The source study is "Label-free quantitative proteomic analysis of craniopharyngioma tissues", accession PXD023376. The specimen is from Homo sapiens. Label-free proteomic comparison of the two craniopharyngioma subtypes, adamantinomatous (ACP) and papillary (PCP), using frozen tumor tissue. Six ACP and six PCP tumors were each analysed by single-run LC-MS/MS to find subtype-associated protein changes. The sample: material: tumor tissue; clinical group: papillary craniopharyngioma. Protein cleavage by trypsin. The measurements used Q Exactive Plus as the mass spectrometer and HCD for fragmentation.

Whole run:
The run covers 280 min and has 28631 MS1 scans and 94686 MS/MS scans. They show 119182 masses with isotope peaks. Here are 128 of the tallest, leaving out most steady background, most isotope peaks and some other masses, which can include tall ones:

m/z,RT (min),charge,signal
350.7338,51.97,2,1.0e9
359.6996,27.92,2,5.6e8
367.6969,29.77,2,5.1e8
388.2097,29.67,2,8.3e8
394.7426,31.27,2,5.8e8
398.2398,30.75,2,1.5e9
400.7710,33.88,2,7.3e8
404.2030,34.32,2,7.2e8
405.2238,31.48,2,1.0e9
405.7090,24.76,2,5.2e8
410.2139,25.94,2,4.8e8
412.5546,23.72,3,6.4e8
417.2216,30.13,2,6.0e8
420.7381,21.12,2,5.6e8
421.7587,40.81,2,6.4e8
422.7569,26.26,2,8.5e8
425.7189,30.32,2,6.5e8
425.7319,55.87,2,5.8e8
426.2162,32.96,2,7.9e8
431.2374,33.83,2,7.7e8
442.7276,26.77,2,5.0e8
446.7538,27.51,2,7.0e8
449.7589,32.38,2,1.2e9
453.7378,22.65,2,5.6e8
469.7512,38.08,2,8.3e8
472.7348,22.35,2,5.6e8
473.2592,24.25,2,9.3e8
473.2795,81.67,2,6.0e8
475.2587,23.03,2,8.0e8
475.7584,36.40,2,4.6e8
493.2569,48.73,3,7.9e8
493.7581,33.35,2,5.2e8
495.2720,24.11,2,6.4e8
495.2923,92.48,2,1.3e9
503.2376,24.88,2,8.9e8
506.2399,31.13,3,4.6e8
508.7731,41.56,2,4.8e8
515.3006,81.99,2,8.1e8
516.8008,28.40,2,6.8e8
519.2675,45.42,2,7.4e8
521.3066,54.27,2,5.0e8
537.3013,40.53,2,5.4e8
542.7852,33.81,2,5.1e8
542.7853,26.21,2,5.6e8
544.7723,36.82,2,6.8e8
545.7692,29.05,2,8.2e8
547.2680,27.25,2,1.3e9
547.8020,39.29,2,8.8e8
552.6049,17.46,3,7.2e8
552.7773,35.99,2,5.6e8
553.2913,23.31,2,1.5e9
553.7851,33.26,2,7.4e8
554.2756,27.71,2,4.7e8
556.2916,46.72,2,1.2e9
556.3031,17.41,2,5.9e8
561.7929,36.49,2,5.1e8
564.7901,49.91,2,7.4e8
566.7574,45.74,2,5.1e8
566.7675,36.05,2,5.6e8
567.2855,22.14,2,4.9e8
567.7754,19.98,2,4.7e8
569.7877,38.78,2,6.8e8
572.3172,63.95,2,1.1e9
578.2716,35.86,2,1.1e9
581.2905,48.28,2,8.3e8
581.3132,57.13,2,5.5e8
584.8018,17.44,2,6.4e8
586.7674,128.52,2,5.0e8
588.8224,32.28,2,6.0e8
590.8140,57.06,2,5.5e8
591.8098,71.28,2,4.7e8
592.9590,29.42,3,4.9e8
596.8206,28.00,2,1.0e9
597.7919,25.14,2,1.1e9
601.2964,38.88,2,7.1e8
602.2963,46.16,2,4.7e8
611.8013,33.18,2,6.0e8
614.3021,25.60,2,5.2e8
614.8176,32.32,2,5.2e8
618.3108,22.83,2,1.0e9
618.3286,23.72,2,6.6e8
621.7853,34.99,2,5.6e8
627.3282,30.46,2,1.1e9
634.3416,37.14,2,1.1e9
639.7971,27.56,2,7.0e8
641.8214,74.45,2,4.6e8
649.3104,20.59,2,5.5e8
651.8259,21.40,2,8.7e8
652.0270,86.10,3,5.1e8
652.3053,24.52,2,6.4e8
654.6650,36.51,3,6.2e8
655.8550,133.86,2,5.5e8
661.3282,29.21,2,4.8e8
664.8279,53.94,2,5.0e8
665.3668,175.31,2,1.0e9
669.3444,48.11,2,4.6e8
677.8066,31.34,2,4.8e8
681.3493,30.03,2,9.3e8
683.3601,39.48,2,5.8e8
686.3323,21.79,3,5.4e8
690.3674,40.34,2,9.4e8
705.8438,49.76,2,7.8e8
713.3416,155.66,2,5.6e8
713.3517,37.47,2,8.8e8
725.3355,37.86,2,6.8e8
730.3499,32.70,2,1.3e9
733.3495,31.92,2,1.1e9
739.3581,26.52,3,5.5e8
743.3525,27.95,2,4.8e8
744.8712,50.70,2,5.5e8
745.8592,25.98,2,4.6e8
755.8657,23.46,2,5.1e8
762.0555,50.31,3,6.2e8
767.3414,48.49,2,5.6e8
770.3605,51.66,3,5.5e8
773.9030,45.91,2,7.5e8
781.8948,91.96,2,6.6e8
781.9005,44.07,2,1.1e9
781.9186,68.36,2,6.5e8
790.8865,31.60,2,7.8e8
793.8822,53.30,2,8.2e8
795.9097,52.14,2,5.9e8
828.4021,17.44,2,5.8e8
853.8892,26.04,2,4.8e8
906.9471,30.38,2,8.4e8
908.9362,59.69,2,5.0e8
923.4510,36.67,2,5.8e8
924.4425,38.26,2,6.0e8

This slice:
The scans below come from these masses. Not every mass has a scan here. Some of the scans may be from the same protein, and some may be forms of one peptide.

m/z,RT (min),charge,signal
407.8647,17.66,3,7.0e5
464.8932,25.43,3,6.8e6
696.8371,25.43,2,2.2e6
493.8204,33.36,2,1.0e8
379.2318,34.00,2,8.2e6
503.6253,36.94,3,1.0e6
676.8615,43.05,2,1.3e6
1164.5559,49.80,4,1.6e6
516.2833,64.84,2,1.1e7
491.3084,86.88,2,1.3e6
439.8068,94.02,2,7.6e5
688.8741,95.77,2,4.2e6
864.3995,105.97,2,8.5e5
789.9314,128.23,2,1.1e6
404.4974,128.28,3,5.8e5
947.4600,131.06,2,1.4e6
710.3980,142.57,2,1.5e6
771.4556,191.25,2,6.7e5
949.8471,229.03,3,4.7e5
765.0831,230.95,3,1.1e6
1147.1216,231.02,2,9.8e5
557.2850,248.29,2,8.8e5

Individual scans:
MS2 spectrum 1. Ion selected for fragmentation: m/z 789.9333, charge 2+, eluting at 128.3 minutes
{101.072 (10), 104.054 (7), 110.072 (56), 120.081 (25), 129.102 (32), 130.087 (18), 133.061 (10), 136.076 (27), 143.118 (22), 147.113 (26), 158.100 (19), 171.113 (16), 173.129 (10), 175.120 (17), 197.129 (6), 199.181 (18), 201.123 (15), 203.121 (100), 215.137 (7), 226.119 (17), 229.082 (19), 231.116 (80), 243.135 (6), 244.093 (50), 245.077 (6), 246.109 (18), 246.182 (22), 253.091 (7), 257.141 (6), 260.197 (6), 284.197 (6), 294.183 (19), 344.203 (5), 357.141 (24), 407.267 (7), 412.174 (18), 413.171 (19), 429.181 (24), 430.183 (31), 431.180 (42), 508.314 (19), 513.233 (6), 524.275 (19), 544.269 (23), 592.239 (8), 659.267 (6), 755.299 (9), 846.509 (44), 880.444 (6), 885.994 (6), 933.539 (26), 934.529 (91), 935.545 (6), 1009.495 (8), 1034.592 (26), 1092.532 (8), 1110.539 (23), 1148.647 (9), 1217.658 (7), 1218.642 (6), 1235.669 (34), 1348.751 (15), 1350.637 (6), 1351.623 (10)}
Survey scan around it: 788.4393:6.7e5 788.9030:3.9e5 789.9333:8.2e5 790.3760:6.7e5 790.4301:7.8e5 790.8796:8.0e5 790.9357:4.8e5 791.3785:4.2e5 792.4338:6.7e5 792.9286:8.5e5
Fragment matches:
147.11  y1
260.20  y2
407.27  y3
508.31  y4
846.51  y7
933.54  y8
1034.59  y9
1235.67  y11
1348.75  y12
231.12  b2
344.20  b3
129.10  y1-H2O
130.09  y1-NH3
1217.66  y11-H2O
1218.64  y11-NH3
203.12  a2
101.07  Imm-Q
104.05  Imm-M
120.08  Imm-F
Top hit: MVLSNTSPQITFLK
Confidence in the match: very high

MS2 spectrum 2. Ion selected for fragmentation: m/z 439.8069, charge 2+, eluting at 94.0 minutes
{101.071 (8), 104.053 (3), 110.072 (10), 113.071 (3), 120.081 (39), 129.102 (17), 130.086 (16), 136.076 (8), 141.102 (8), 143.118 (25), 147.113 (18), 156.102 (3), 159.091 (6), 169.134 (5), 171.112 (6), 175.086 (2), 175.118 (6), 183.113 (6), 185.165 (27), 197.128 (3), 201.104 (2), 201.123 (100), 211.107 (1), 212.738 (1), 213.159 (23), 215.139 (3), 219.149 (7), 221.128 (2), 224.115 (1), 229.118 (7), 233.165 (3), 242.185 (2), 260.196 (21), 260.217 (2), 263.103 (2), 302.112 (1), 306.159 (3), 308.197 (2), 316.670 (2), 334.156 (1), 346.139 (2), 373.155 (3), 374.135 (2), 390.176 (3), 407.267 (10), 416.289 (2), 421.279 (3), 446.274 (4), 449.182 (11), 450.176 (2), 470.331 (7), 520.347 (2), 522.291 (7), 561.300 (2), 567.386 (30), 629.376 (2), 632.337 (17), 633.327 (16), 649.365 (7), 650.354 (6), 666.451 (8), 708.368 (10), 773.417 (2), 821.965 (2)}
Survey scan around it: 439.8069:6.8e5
Fragment matches:
147.11  y1
260.20  y2
470.33  y4
567.39  y5
666.45  y6
213.16  b2
129.10  y1-H2O
130.09  y1-NH3
242.19  y2-H2O
185.17  a2
308.20  internal PPI
407.27  internal LVPP
421.28  internal PPII
Top hit: VLVPPIIK
Confidence in the match: very high

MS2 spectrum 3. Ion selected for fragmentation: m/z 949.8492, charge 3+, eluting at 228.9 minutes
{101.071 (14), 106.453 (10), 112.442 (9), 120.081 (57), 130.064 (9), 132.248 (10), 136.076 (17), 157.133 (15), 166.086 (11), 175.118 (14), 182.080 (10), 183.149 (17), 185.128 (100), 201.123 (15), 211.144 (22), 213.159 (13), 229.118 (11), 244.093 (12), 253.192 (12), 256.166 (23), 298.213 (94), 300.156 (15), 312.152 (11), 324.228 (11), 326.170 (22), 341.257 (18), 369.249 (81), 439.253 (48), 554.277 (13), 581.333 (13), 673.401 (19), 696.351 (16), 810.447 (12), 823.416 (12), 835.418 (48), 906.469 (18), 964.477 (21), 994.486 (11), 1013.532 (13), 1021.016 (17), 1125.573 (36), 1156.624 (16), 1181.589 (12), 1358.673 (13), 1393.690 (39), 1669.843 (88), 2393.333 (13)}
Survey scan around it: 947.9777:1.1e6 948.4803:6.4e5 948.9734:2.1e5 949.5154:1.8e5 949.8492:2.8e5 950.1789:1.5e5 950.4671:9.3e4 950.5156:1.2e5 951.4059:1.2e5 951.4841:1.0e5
Fragment matches:
175.12  y1
673.40  y6
810.45  y7
1156.62  y10
1358.67  y12
1669.84  y15
835.42  y15++
906.47  y17++
1125.57  y21++
185.13  b2
298.21  b3
369.25  b4
157.13  a2
183.15  internal PL-CO
201.12  internal SL
211.14  internal PL
229.12  internal ID
256.17  internal ALA
300.16  internal AID
312.15  internal PVD
324.23  internal PLL
326.17  internal IDP
439.25  internal IDPL
101.07  Imm-Q
120.08  Imm-F
Top hit: LALAIDPLLDAAPVDMAAFQHGSLLQR via the M+1 peak
Confidence in the match: high

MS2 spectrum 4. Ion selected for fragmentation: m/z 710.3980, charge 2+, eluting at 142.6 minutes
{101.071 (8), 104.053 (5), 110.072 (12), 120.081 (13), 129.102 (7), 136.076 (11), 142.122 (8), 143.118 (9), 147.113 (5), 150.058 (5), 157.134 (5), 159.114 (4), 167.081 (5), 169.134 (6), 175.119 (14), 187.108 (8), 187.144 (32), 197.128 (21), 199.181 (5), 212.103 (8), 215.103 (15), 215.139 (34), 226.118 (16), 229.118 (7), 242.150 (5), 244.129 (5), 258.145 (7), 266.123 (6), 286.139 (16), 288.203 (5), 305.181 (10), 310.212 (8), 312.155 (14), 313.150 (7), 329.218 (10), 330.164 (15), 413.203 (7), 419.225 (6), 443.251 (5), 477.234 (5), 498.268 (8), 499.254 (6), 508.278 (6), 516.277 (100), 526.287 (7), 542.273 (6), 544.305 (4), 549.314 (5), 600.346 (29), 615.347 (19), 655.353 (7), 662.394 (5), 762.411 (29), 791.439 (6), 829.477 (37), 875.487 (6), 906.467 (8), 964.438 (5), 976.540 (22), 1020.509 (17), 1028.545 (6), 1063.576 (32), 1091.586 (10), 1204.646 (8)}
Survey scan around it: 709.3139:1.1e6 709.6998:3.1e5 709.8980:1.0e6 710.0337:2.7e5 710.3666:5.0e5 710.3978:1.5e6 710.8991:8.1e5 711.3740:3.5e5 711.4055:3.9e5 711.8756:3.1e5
Fragment matches:
175.12  y1
288.20  y2
829.48  y7
976.54  y8
1063.58  y9
187.11  b2
244.13  b3
226.12  b3-H2O
159.11  a2
120.08  Imm-F
Top hit: VSGISFPTTELLR
Confidence in the match: high
Likely interfering peptide: LTLDTIFVPNTGK/2 at m/z 709.90, with y1 147.11, b2 215.14, y3 305.18, y4 419.23, b4 443.25, y5 516.28, y6 615.35, y7 762.41

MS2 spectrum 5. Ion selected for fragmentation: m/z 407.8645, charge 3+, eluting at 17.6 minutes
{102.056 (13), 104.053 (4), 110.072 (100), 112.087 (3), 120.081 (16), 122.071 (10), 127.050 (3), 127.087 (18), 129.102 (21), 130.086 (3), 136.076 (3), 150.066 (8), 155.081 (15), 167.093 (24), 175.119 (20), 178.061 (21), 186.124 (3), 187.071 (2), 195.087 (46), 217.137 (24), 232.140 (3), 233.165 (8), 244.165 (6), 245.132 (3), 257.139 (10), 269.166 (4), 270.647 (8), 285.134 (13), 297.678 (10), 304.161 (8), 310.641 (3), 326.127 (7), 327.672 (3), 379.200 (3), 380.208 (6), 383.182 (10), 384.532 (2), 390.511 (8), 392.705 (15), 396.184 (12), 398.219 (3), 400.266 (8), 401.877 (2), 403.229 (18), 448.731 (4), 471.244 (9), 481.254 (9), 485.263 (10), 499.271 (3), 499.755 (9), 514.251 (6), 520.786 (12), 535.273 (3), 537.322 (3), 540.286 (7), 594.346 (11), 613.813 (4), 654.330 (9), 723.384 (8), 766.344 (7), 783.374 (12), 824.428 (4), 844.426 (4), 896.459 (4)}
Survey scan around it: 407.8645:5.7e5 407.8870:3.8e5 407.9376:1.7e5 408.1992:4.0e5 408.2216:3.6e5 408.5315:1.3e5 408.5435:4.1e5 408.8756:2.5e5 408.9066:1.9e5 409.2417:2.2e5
Fragment matches:
175.12  y1
304.16  y2
403.23  y3
540.29  y4
270.65  y4++
654.33  y5
327.67  y5++
783.37  y6
896.46  y7
448.73  y7++
514.25  y8++
195.09  b2
326.13  b3
766.34  y6-NH3
383.18  y6-H2O++
167.09  a2
217.14  internal ML-CO
245.13  internal ML
102.06  Imm-E
104.05  Imm-M
110.07  Imm-H
112.09  Imm-R-NH3
Top hit: GHMLENHVER
Confidence in the match: very high

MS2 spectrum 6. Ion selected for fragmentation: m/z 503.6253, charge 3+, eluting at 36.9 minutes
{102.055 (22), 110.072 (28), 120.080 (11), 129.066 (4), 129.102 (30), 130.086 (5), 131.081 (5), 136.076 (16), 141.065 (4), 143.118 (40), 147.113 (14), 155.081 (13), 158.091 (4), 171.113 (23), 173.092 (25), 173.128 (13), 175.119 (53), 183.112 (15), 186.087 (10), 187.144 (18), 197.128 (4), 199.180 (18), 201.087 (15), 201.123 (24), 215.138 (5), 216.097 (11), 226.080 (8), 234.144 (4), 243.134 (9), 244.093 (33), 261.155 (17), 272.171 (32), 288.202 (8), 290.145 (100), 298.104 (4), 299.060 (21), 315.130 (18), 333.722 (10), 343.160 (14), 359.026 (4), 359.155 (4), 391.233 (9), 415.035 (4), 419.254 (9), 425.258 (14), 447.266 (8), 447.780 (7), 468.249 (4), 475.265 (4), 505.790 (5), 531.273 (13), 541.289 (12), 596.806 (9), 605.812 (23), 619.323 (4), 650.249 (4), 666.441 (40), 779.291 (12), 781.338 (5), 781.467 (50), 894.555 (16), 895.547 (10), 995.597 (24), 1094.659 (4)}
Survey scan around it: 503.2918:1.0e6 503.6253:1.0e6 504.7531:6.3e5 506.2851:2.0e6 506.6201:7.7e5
Fragment matches:
147.11  y1
781.47  y7
391.23  y7++
894.56  y8
447.78  y8++
995.60  y9
243.13  b2
129.10  y1-H2O
130.09  y1-NH3
419.25  b8-H2O++
102.06  a1
215.14  a2
120.08  Imm-F
Top hit: ELAAQTIKKSFSGK via the M+1 peak
Confidence in the match: very low

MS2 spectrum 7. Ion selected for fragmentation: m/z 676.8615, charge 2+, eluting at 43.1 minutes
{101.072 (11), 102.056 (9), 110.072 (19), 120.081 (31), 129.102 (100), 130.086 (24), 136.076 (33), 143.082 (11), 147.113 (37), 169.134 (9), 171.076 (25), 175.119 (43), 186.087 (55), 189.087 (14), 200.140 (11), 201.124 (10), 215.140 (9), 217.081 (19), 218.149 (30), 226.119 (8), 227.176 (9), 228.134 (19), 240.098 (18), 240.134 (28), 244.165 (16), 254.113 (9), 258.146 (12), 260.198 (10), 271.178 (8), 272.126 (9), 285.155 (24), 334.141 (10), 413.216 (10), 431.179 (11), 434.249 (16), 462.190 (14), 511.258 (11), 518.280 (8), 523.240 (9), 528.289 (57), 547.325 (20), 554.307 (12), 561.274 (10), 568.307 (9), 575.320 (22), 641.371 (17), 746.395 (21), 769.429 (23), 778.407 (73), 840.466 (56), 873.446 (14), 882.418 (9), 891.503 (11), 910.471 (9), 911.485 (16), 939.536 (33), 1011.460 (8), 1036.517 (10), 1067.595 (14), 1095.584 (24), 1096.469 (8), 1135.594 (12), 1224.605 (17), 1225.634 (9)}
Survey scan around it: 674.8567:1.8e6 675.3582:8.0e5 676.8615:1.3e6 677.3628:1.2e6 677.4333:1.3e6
Fragment matches:
147.11  y1
218.15  y2
778.41  y7
891.50  y8
1095.58  y10
1224.61  y11
258.15  b2
575.32  b5
873.45  b8
1036.52  b9
1135.59  b10
129.10  y1-H2O
130.09  y1-NH3
200.14  y2-H2O
201.12  y2-NH3
240.13  b2-H2O
547.33  a5
334.14  internal EGF
102.06  Imm-E
120.08  Imm-F
136.08  Imm-Y
Top hit: KEGFIPSNYVAK
Confidence in the match: very high

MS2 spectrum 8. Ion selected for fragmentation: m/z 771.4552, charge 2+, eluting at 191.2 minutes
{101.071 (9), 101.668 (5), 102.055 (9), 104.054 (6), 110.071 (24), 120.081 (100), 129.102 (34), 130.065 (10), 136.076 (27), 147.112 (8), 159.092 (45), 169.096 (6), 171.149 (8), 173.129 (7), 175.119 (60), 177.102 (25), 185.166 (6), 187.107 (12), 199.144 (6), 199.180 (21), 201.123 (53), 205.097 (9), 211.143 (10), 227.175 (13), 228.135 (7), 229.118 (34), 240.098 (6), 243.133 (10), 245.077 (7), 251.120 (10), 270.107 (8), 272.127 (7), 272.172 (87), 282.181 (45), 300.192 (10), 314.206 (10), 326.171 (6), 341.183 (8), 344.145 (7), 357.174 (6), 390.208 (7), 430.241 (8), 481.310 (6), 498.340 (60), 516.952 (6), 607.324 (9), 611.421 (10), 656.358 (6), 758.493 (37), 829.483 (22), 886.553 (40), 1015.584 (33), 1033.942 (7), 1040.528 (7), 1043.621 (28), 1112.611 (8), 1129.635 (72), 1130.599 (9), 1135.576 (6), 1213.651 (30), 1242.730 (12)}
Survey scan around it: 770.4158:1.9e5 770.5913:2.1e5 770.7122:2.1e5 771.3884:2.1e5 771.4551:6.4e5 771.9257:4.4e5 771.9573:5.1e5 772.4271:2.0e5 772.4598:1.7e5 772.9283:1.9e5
Fragment matches:
175.12  y1
498.34  y4
611.42  y5
758.49  y6
886.55  y7
1015.58  y8
1129.64  y9
1242.73  y10
187.11  b2
300.19  b3
656.36  b6
481.31  y4-NH3
1112.61  y9-NH3
169.10  b2-H2O
282.18  b3-H2O
173.13  internal SL-CO
199.18  internal LL-CO
201.12  internal SL
211.14  internal LP
227.18  internal LL
228.14  internal LN
314.21  internal SLL
101.07  Imm-Q
102.06  Imm-E
120.08  Imm-F
Top hit: VSLLNEQFLPLIR
Confidence in the match: very high

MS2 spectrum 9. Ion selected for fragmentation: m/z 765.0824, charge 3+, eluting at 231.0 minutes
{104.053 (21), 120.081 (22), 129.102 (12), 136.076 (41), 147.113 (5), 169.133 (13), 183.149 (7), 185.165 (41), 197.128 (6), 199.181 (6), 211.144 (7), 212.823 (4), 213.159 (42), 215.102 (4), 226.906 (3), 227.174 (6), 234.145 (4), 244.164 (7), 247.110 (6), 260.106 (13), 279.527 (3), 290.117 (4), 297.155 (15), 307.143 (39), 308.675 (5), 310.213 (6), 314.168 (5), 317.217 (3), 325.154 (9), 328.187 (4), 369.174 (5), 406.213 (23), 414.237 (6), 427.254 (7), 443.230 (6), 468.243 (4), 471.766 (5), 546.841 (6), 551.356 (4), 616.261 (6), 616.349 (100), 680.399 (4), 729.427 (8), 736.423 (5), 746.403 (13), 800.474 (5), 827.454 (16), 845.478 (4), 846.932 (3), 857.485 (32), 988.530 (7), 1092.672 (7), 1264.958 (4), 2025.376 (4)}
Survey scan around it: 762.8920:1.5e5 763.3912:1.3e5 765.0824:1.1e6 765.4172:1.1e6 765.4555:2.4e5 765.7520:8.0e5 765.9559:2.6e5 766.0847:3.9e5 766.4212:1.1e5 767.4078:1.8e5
Fragment matches:
147.11  y1
307.14  y2
406.21  y3
616.35  y5
308.68  y5++
729.43  y6
800.47  y7
857.49  y8
988.53  y9
213.16  b2
427.25  b4
845.48  b8
129.10  y1-H2O
290.12  y2-NH3
680.40  b7-H2O
827.45  b8-H2O
185.17  a2
169.13  internal PV-CO
183.15  internal IP-CO
197.13  internal PV
211.14  internal IP
215.10  internal VD
260.11  internal VC[Carbamidomethyl]
310.21  internal PIV
314.17  internal VDV
328.19  internal LVD
104.05  Imm-M
120.08  Imm-F
136.08  Imm-Y
Top hit: VLVDVATFPVYTMGAIPIVC[Carbamidomethyl]K
Confidence in the match: very high

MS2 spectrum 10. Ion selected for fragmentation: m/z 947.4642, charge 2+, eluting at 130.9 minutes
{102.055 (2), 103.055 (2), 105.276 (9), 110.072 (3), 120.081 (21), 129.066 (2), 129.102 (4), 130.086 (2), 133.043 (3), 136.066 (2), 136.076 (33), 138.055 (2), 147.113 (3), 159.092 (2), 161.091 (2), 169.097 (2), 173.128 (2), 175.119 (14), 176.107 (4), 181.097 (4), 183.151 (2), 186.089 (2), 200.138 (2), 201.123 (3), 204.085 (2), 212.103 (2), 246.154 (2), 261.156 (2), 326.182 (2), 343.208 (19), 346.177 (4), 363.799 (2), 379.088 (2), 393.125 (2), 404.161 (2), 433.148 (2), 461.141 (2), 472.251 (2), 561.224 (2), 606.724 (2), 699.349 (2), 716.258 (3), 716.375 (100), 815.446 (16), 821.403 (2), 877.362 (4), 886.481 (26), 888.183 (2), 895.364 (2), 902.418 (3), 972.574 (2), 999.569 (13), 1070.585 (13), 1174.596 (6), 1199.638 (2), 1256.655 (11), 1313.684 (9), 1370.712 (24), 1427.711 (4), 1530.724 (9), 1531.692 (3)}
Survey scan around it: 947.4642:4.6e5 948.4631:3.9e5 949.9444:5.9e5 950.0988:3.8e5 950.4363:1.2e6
Fragment matches:
175.12  y1
246.15  y2
343.21  y3
472.25  y4
716.38  y6
815.45  y7
886.48  y8
999.57  y9
1070.59  y10
1199.64  y11
1256.66  y12
1313.68  y13
1370.71  y14
1530.72  y15
201.12  b2
895.36  b9
326.18  y3-NH3
699.35  y6-NH3
346.18  b3-H2O
877.36  b9-H2O
173.13  a2
169.10  internal PA
102.06  Imm-E
120.08  Imm-F
133.04  Imm-C(cam)
136.08  Imm-Y
Top hit: LSYC[Carbamidomethyl]GGGEALAVPFEPAR
Confidence in the match: very high

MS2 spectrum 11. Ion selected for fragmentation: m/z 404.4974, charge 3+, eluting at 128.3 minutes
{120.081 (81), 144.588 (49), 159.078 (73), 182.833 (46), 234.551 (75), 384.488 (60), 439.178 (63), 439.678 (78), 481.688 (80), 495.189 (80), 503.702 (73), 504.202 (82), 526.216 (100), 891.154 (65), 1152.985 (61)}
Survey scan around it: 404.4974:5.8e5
Fragment matches:
495.19  y3
120.08  Imm-F
Top hit: DDFPELC[Carbamidomethyl]C[Carbamidomethyl]R
Confidence in the match: low

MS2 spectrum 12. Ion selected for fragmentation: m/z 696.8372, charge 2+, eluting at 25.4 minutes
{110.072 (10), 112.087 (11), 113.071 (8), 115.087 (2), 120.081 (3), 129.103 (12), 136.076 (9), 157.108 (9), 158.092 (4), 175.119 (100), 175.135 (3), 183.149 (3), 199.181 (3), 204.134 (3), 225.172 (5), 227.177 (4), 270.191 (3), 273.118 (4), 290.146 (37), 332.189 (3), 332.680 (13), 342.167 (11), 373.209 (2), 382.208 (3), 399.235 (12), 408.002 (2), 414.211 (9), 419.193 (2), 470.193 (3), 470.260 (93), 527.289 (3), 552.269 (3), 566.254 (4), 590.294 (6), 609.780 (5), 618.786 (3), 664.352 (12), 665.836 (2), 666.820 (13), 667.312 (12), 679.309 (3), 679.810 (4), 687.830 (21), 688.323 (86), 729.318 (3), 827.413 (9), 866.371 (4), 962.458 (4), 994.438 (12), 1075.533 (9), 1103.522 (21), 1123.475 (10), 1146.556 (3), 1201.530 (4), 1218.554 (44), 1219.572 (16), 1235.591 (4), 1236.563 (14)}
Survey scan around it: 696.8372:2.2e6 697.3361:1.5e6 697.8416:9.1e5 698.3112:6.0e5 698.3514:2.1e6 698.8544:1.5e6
Fragment matches:
175.12  y1
290.15  y2
419.19  y3
566.25  y4
729.32  y5
866.37  y6
994.44  y7
1123.48  y8
1236.56  y9
618.79  y9++
270.19  b2
399.24  b3
527.29  b4
664.35  b5
332.68  b5++
827.41  b6
414.21  b6++
1103.52  b8
552.27  b8++
1218.55  b9
609.78  b9++
157.11  y1-H2O
158.09  y1-NH3
273.12  y2-NH3
382.21  b3-NH3
1201.53  b9-NH3
1075.53  a8
687.83  p-H2O++
688.32  p-NH3++
110.07  Imm-H
112.09  Imm-R-NH3
120.08  Imm-F
136.08  Imm-Y
Top hit: RIEQHYFEDR
Confidence in the match: very high

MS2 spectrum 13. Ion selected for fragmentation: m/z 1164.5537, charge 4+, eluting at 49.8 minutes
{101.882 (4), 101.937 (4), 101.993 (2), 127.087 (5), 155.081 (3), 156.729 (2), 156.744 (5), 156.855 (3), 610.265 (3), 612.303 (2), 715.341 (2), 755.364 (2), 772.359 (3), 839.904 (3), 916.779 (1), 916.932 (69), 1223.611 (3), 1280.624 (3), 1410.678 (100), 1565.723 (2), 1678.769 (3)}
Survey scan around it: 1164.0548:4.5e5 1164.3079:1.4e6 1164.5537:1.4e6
Fragment matches:
1410.68  y24++
916.93  b16++
Top hit: SHSLHYLFM[Oxidation]GASEQDLGLSLFEALGYVDDQLFVFYDHESR via the M+3 peak
Confidence in the match: low
Alternatives: GLSSLWAAVSSHQPIKLASRDLSSEEMMMMSSSPSKPSSEM[Oxidation]GGK (very low)
The evidence is split between these peptides.

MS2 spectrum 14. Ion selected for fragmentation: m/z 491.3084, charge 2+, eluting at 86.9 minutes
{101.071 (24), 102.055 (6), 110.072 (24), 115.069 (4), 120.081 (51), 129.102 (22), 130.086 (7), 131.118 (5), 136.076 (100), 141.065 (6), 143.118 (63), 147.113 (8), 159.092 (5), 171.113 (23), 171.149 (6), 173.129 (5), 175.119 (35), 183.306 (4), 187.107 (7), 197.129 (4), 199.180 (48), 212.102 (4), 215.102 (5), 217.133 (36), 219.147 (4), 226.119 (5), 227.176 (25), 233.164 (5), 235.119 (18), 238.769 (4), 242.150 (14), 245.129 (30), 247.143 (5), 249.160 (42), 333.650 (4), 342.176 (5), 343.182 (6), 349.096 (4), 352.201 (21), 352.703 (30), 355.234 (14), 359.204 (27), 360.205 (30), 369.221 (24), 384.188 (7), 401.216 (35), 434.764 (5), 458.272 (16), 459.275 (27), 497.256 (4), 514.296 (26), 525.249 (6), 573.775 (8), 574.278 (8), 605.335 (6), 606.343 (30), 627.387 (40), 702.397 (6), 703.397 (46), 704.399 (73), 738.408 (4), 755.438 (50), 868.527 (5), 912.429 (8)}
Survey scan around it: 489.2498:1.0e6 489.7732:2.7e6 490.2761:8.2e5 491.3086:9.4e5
Fragment matches:
175.12  y1
401.22  y3
514.30  y4
627.39  y5
755.44  y6
868.53  y7
434.76  y7++
227.18  b2
355.23  b3
384.19  y3-NH3
738.41  y6-NH3
369.22  y6-H2O++
199.18  a2
101.07  Imm-Q
102.06  Imm-E
Top hit: ILQLLPER
Confidence in the match: very high

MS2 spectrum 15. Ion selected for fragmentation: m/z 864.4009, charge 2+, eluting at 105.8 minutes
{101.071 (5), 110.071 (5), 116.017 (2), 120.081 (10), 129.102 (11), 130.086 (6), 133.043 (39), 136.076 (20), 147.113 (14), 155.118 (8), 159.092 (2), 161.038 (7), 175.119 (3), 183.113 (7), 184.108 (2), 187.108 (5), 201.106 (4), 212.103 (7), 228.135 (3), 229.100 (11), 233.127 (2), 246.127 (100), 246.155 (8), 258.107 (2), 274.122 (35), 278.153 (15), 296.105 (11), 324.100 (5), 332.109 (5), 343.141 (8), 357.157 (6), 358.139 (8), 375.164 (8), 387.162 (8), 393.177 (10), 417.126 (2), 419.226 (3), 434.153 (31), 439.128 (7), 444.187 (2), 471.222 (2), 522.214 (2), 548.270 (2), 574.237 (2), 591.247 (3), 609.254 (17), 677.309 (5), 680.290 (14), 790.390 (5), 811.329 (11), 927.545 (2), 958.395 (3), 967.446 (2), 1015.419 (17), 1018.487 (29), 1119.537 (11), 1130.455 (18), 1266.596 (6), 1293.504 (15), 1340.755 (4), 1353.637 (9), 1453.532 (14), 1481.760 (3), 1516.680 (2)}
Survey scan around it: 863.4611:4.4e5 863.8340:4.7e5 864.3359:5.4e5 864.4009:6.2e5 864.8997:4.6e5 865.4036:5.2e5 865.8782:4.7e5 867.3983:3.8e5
Fragment matches:
147.11  y1
419.23  y5
548.27  y6
677.31  y7
790.39  y8
1018.49  y10
1119.54  y11
1266.60  y12
1353.64  y13
1516.68  y14
212.10  b2
375.16  b3
129.10  y1-H2O
130.09  y1-NH3
357.16  b3-H2O
358.14  b3-NH3
444.19  b4-H2O
591.25  b5-H2O
184.11  a2
258.11  internal EGA
120.08  Imm-F
136.08  Imm-Y
Top hit: NPYSFTPMLEEGAGSK
Confidence in the match: very high

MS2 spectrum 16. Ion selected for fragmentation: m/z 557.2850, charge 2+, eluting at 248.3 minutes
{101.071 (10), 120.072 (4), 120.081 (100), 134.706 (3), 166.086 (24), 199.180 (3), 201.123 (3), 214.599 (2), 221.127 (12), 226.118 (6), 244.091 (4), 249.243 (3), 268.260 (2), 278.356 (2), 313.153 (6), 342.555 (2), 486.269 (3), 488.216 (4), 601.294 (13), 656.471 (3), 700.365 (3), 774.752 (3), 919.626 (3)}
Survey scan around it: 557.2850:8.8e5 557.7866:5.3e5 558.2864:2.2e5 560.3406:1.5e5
Fragment matches:
166.09  y1
313.15  y2
488.22  b4
601.29  b5
700.37  b6
201.12  internal VT
226.12  internal PQ
486.27  internal PQFL
101.07  Imm-Q
120.08  Imm-F
Top hit: DPQFLVTFF
Confidence in the match: very high

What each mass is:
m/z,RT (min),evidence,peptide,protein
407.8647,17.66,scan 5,GHMLENHVER,ITIH1
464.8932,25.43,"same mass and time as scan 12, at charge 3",RIEQHYFEDR,MTX2
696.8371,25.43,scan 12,RIEQHYFEDR,MTX2
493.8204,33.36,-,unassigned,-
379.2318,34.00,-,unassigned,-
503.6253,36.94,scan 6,ELAAQTIKKSFSGK via the M+1 peak (only a guess),"ITIH1, if the peptide is right"
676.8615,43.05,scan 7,KEGFIPSNYVAK,LYN
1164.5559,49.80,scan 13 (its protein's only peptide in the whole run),SHSLHYLFM[Oxidation]GASEQDLGLSLFEALGYVDDQLFVFYDHESR via the M+3 peak (uncertain),"HFE, if the peptide is right (rests on one peptide)"
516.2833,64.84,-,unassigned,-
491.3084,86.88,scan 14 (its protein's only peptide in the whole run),ILQLLPER,RALGAPA1 (rests on one peptide)
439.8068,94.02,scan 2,VLVPPIIK,HMCN1
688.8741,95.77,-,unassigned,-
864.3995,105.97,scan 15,NPYSFTPMLEEGAGSK,PYROXD2
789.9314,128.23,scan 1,MVLSNTSPQITFLK,PYROXD2
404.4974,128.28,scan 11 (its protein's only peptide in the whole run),DDFPELC[Carbamidomethyl]C[Carbamidomethyl]R (uncertain),"ATR, if the peptide is right (rests on one peptide)"
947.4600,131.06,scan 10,LSYC[Carbamidomethyl]GGGEALAVPFEPAR,C8orf82
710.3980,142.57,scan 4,VSGISFPTTELLR,TARS2
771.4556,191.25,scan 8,VSLLNEQFLPLIR,HEATR1
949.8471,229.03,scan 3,LALAIDPLLDAAPVDMAAFQHGSLLQR via the M+1 peak,PYROXD2
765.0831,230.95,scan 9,VLVDVATFPVYTMGAIPIVC[Carbamidomethyl]K,ENDOD1
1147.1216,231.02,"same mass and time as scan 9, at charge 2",VLVDVATFPVYTMGAIPIVC[Carbamidomethyl]K,ENDOD1
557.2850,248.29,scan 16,DPQFLVTFF,C8orf82

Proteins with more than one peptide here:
- Scans 1, 3 and 15: 3 peptides of Pyridine nucleotide-disulfide oxidoreductase domain-containing protein 2 (PYROXD2, Q8N2H3). These scans cover residues 115-130, 169-195 and 337-350 of its 581 residues.
- Scans 10 and 16: 2 peptides of UPF0598 protein C8orf82 (C8orf82, Q6P1X6). These scans cover residues 69-77 and 127-144 of its 216 residues.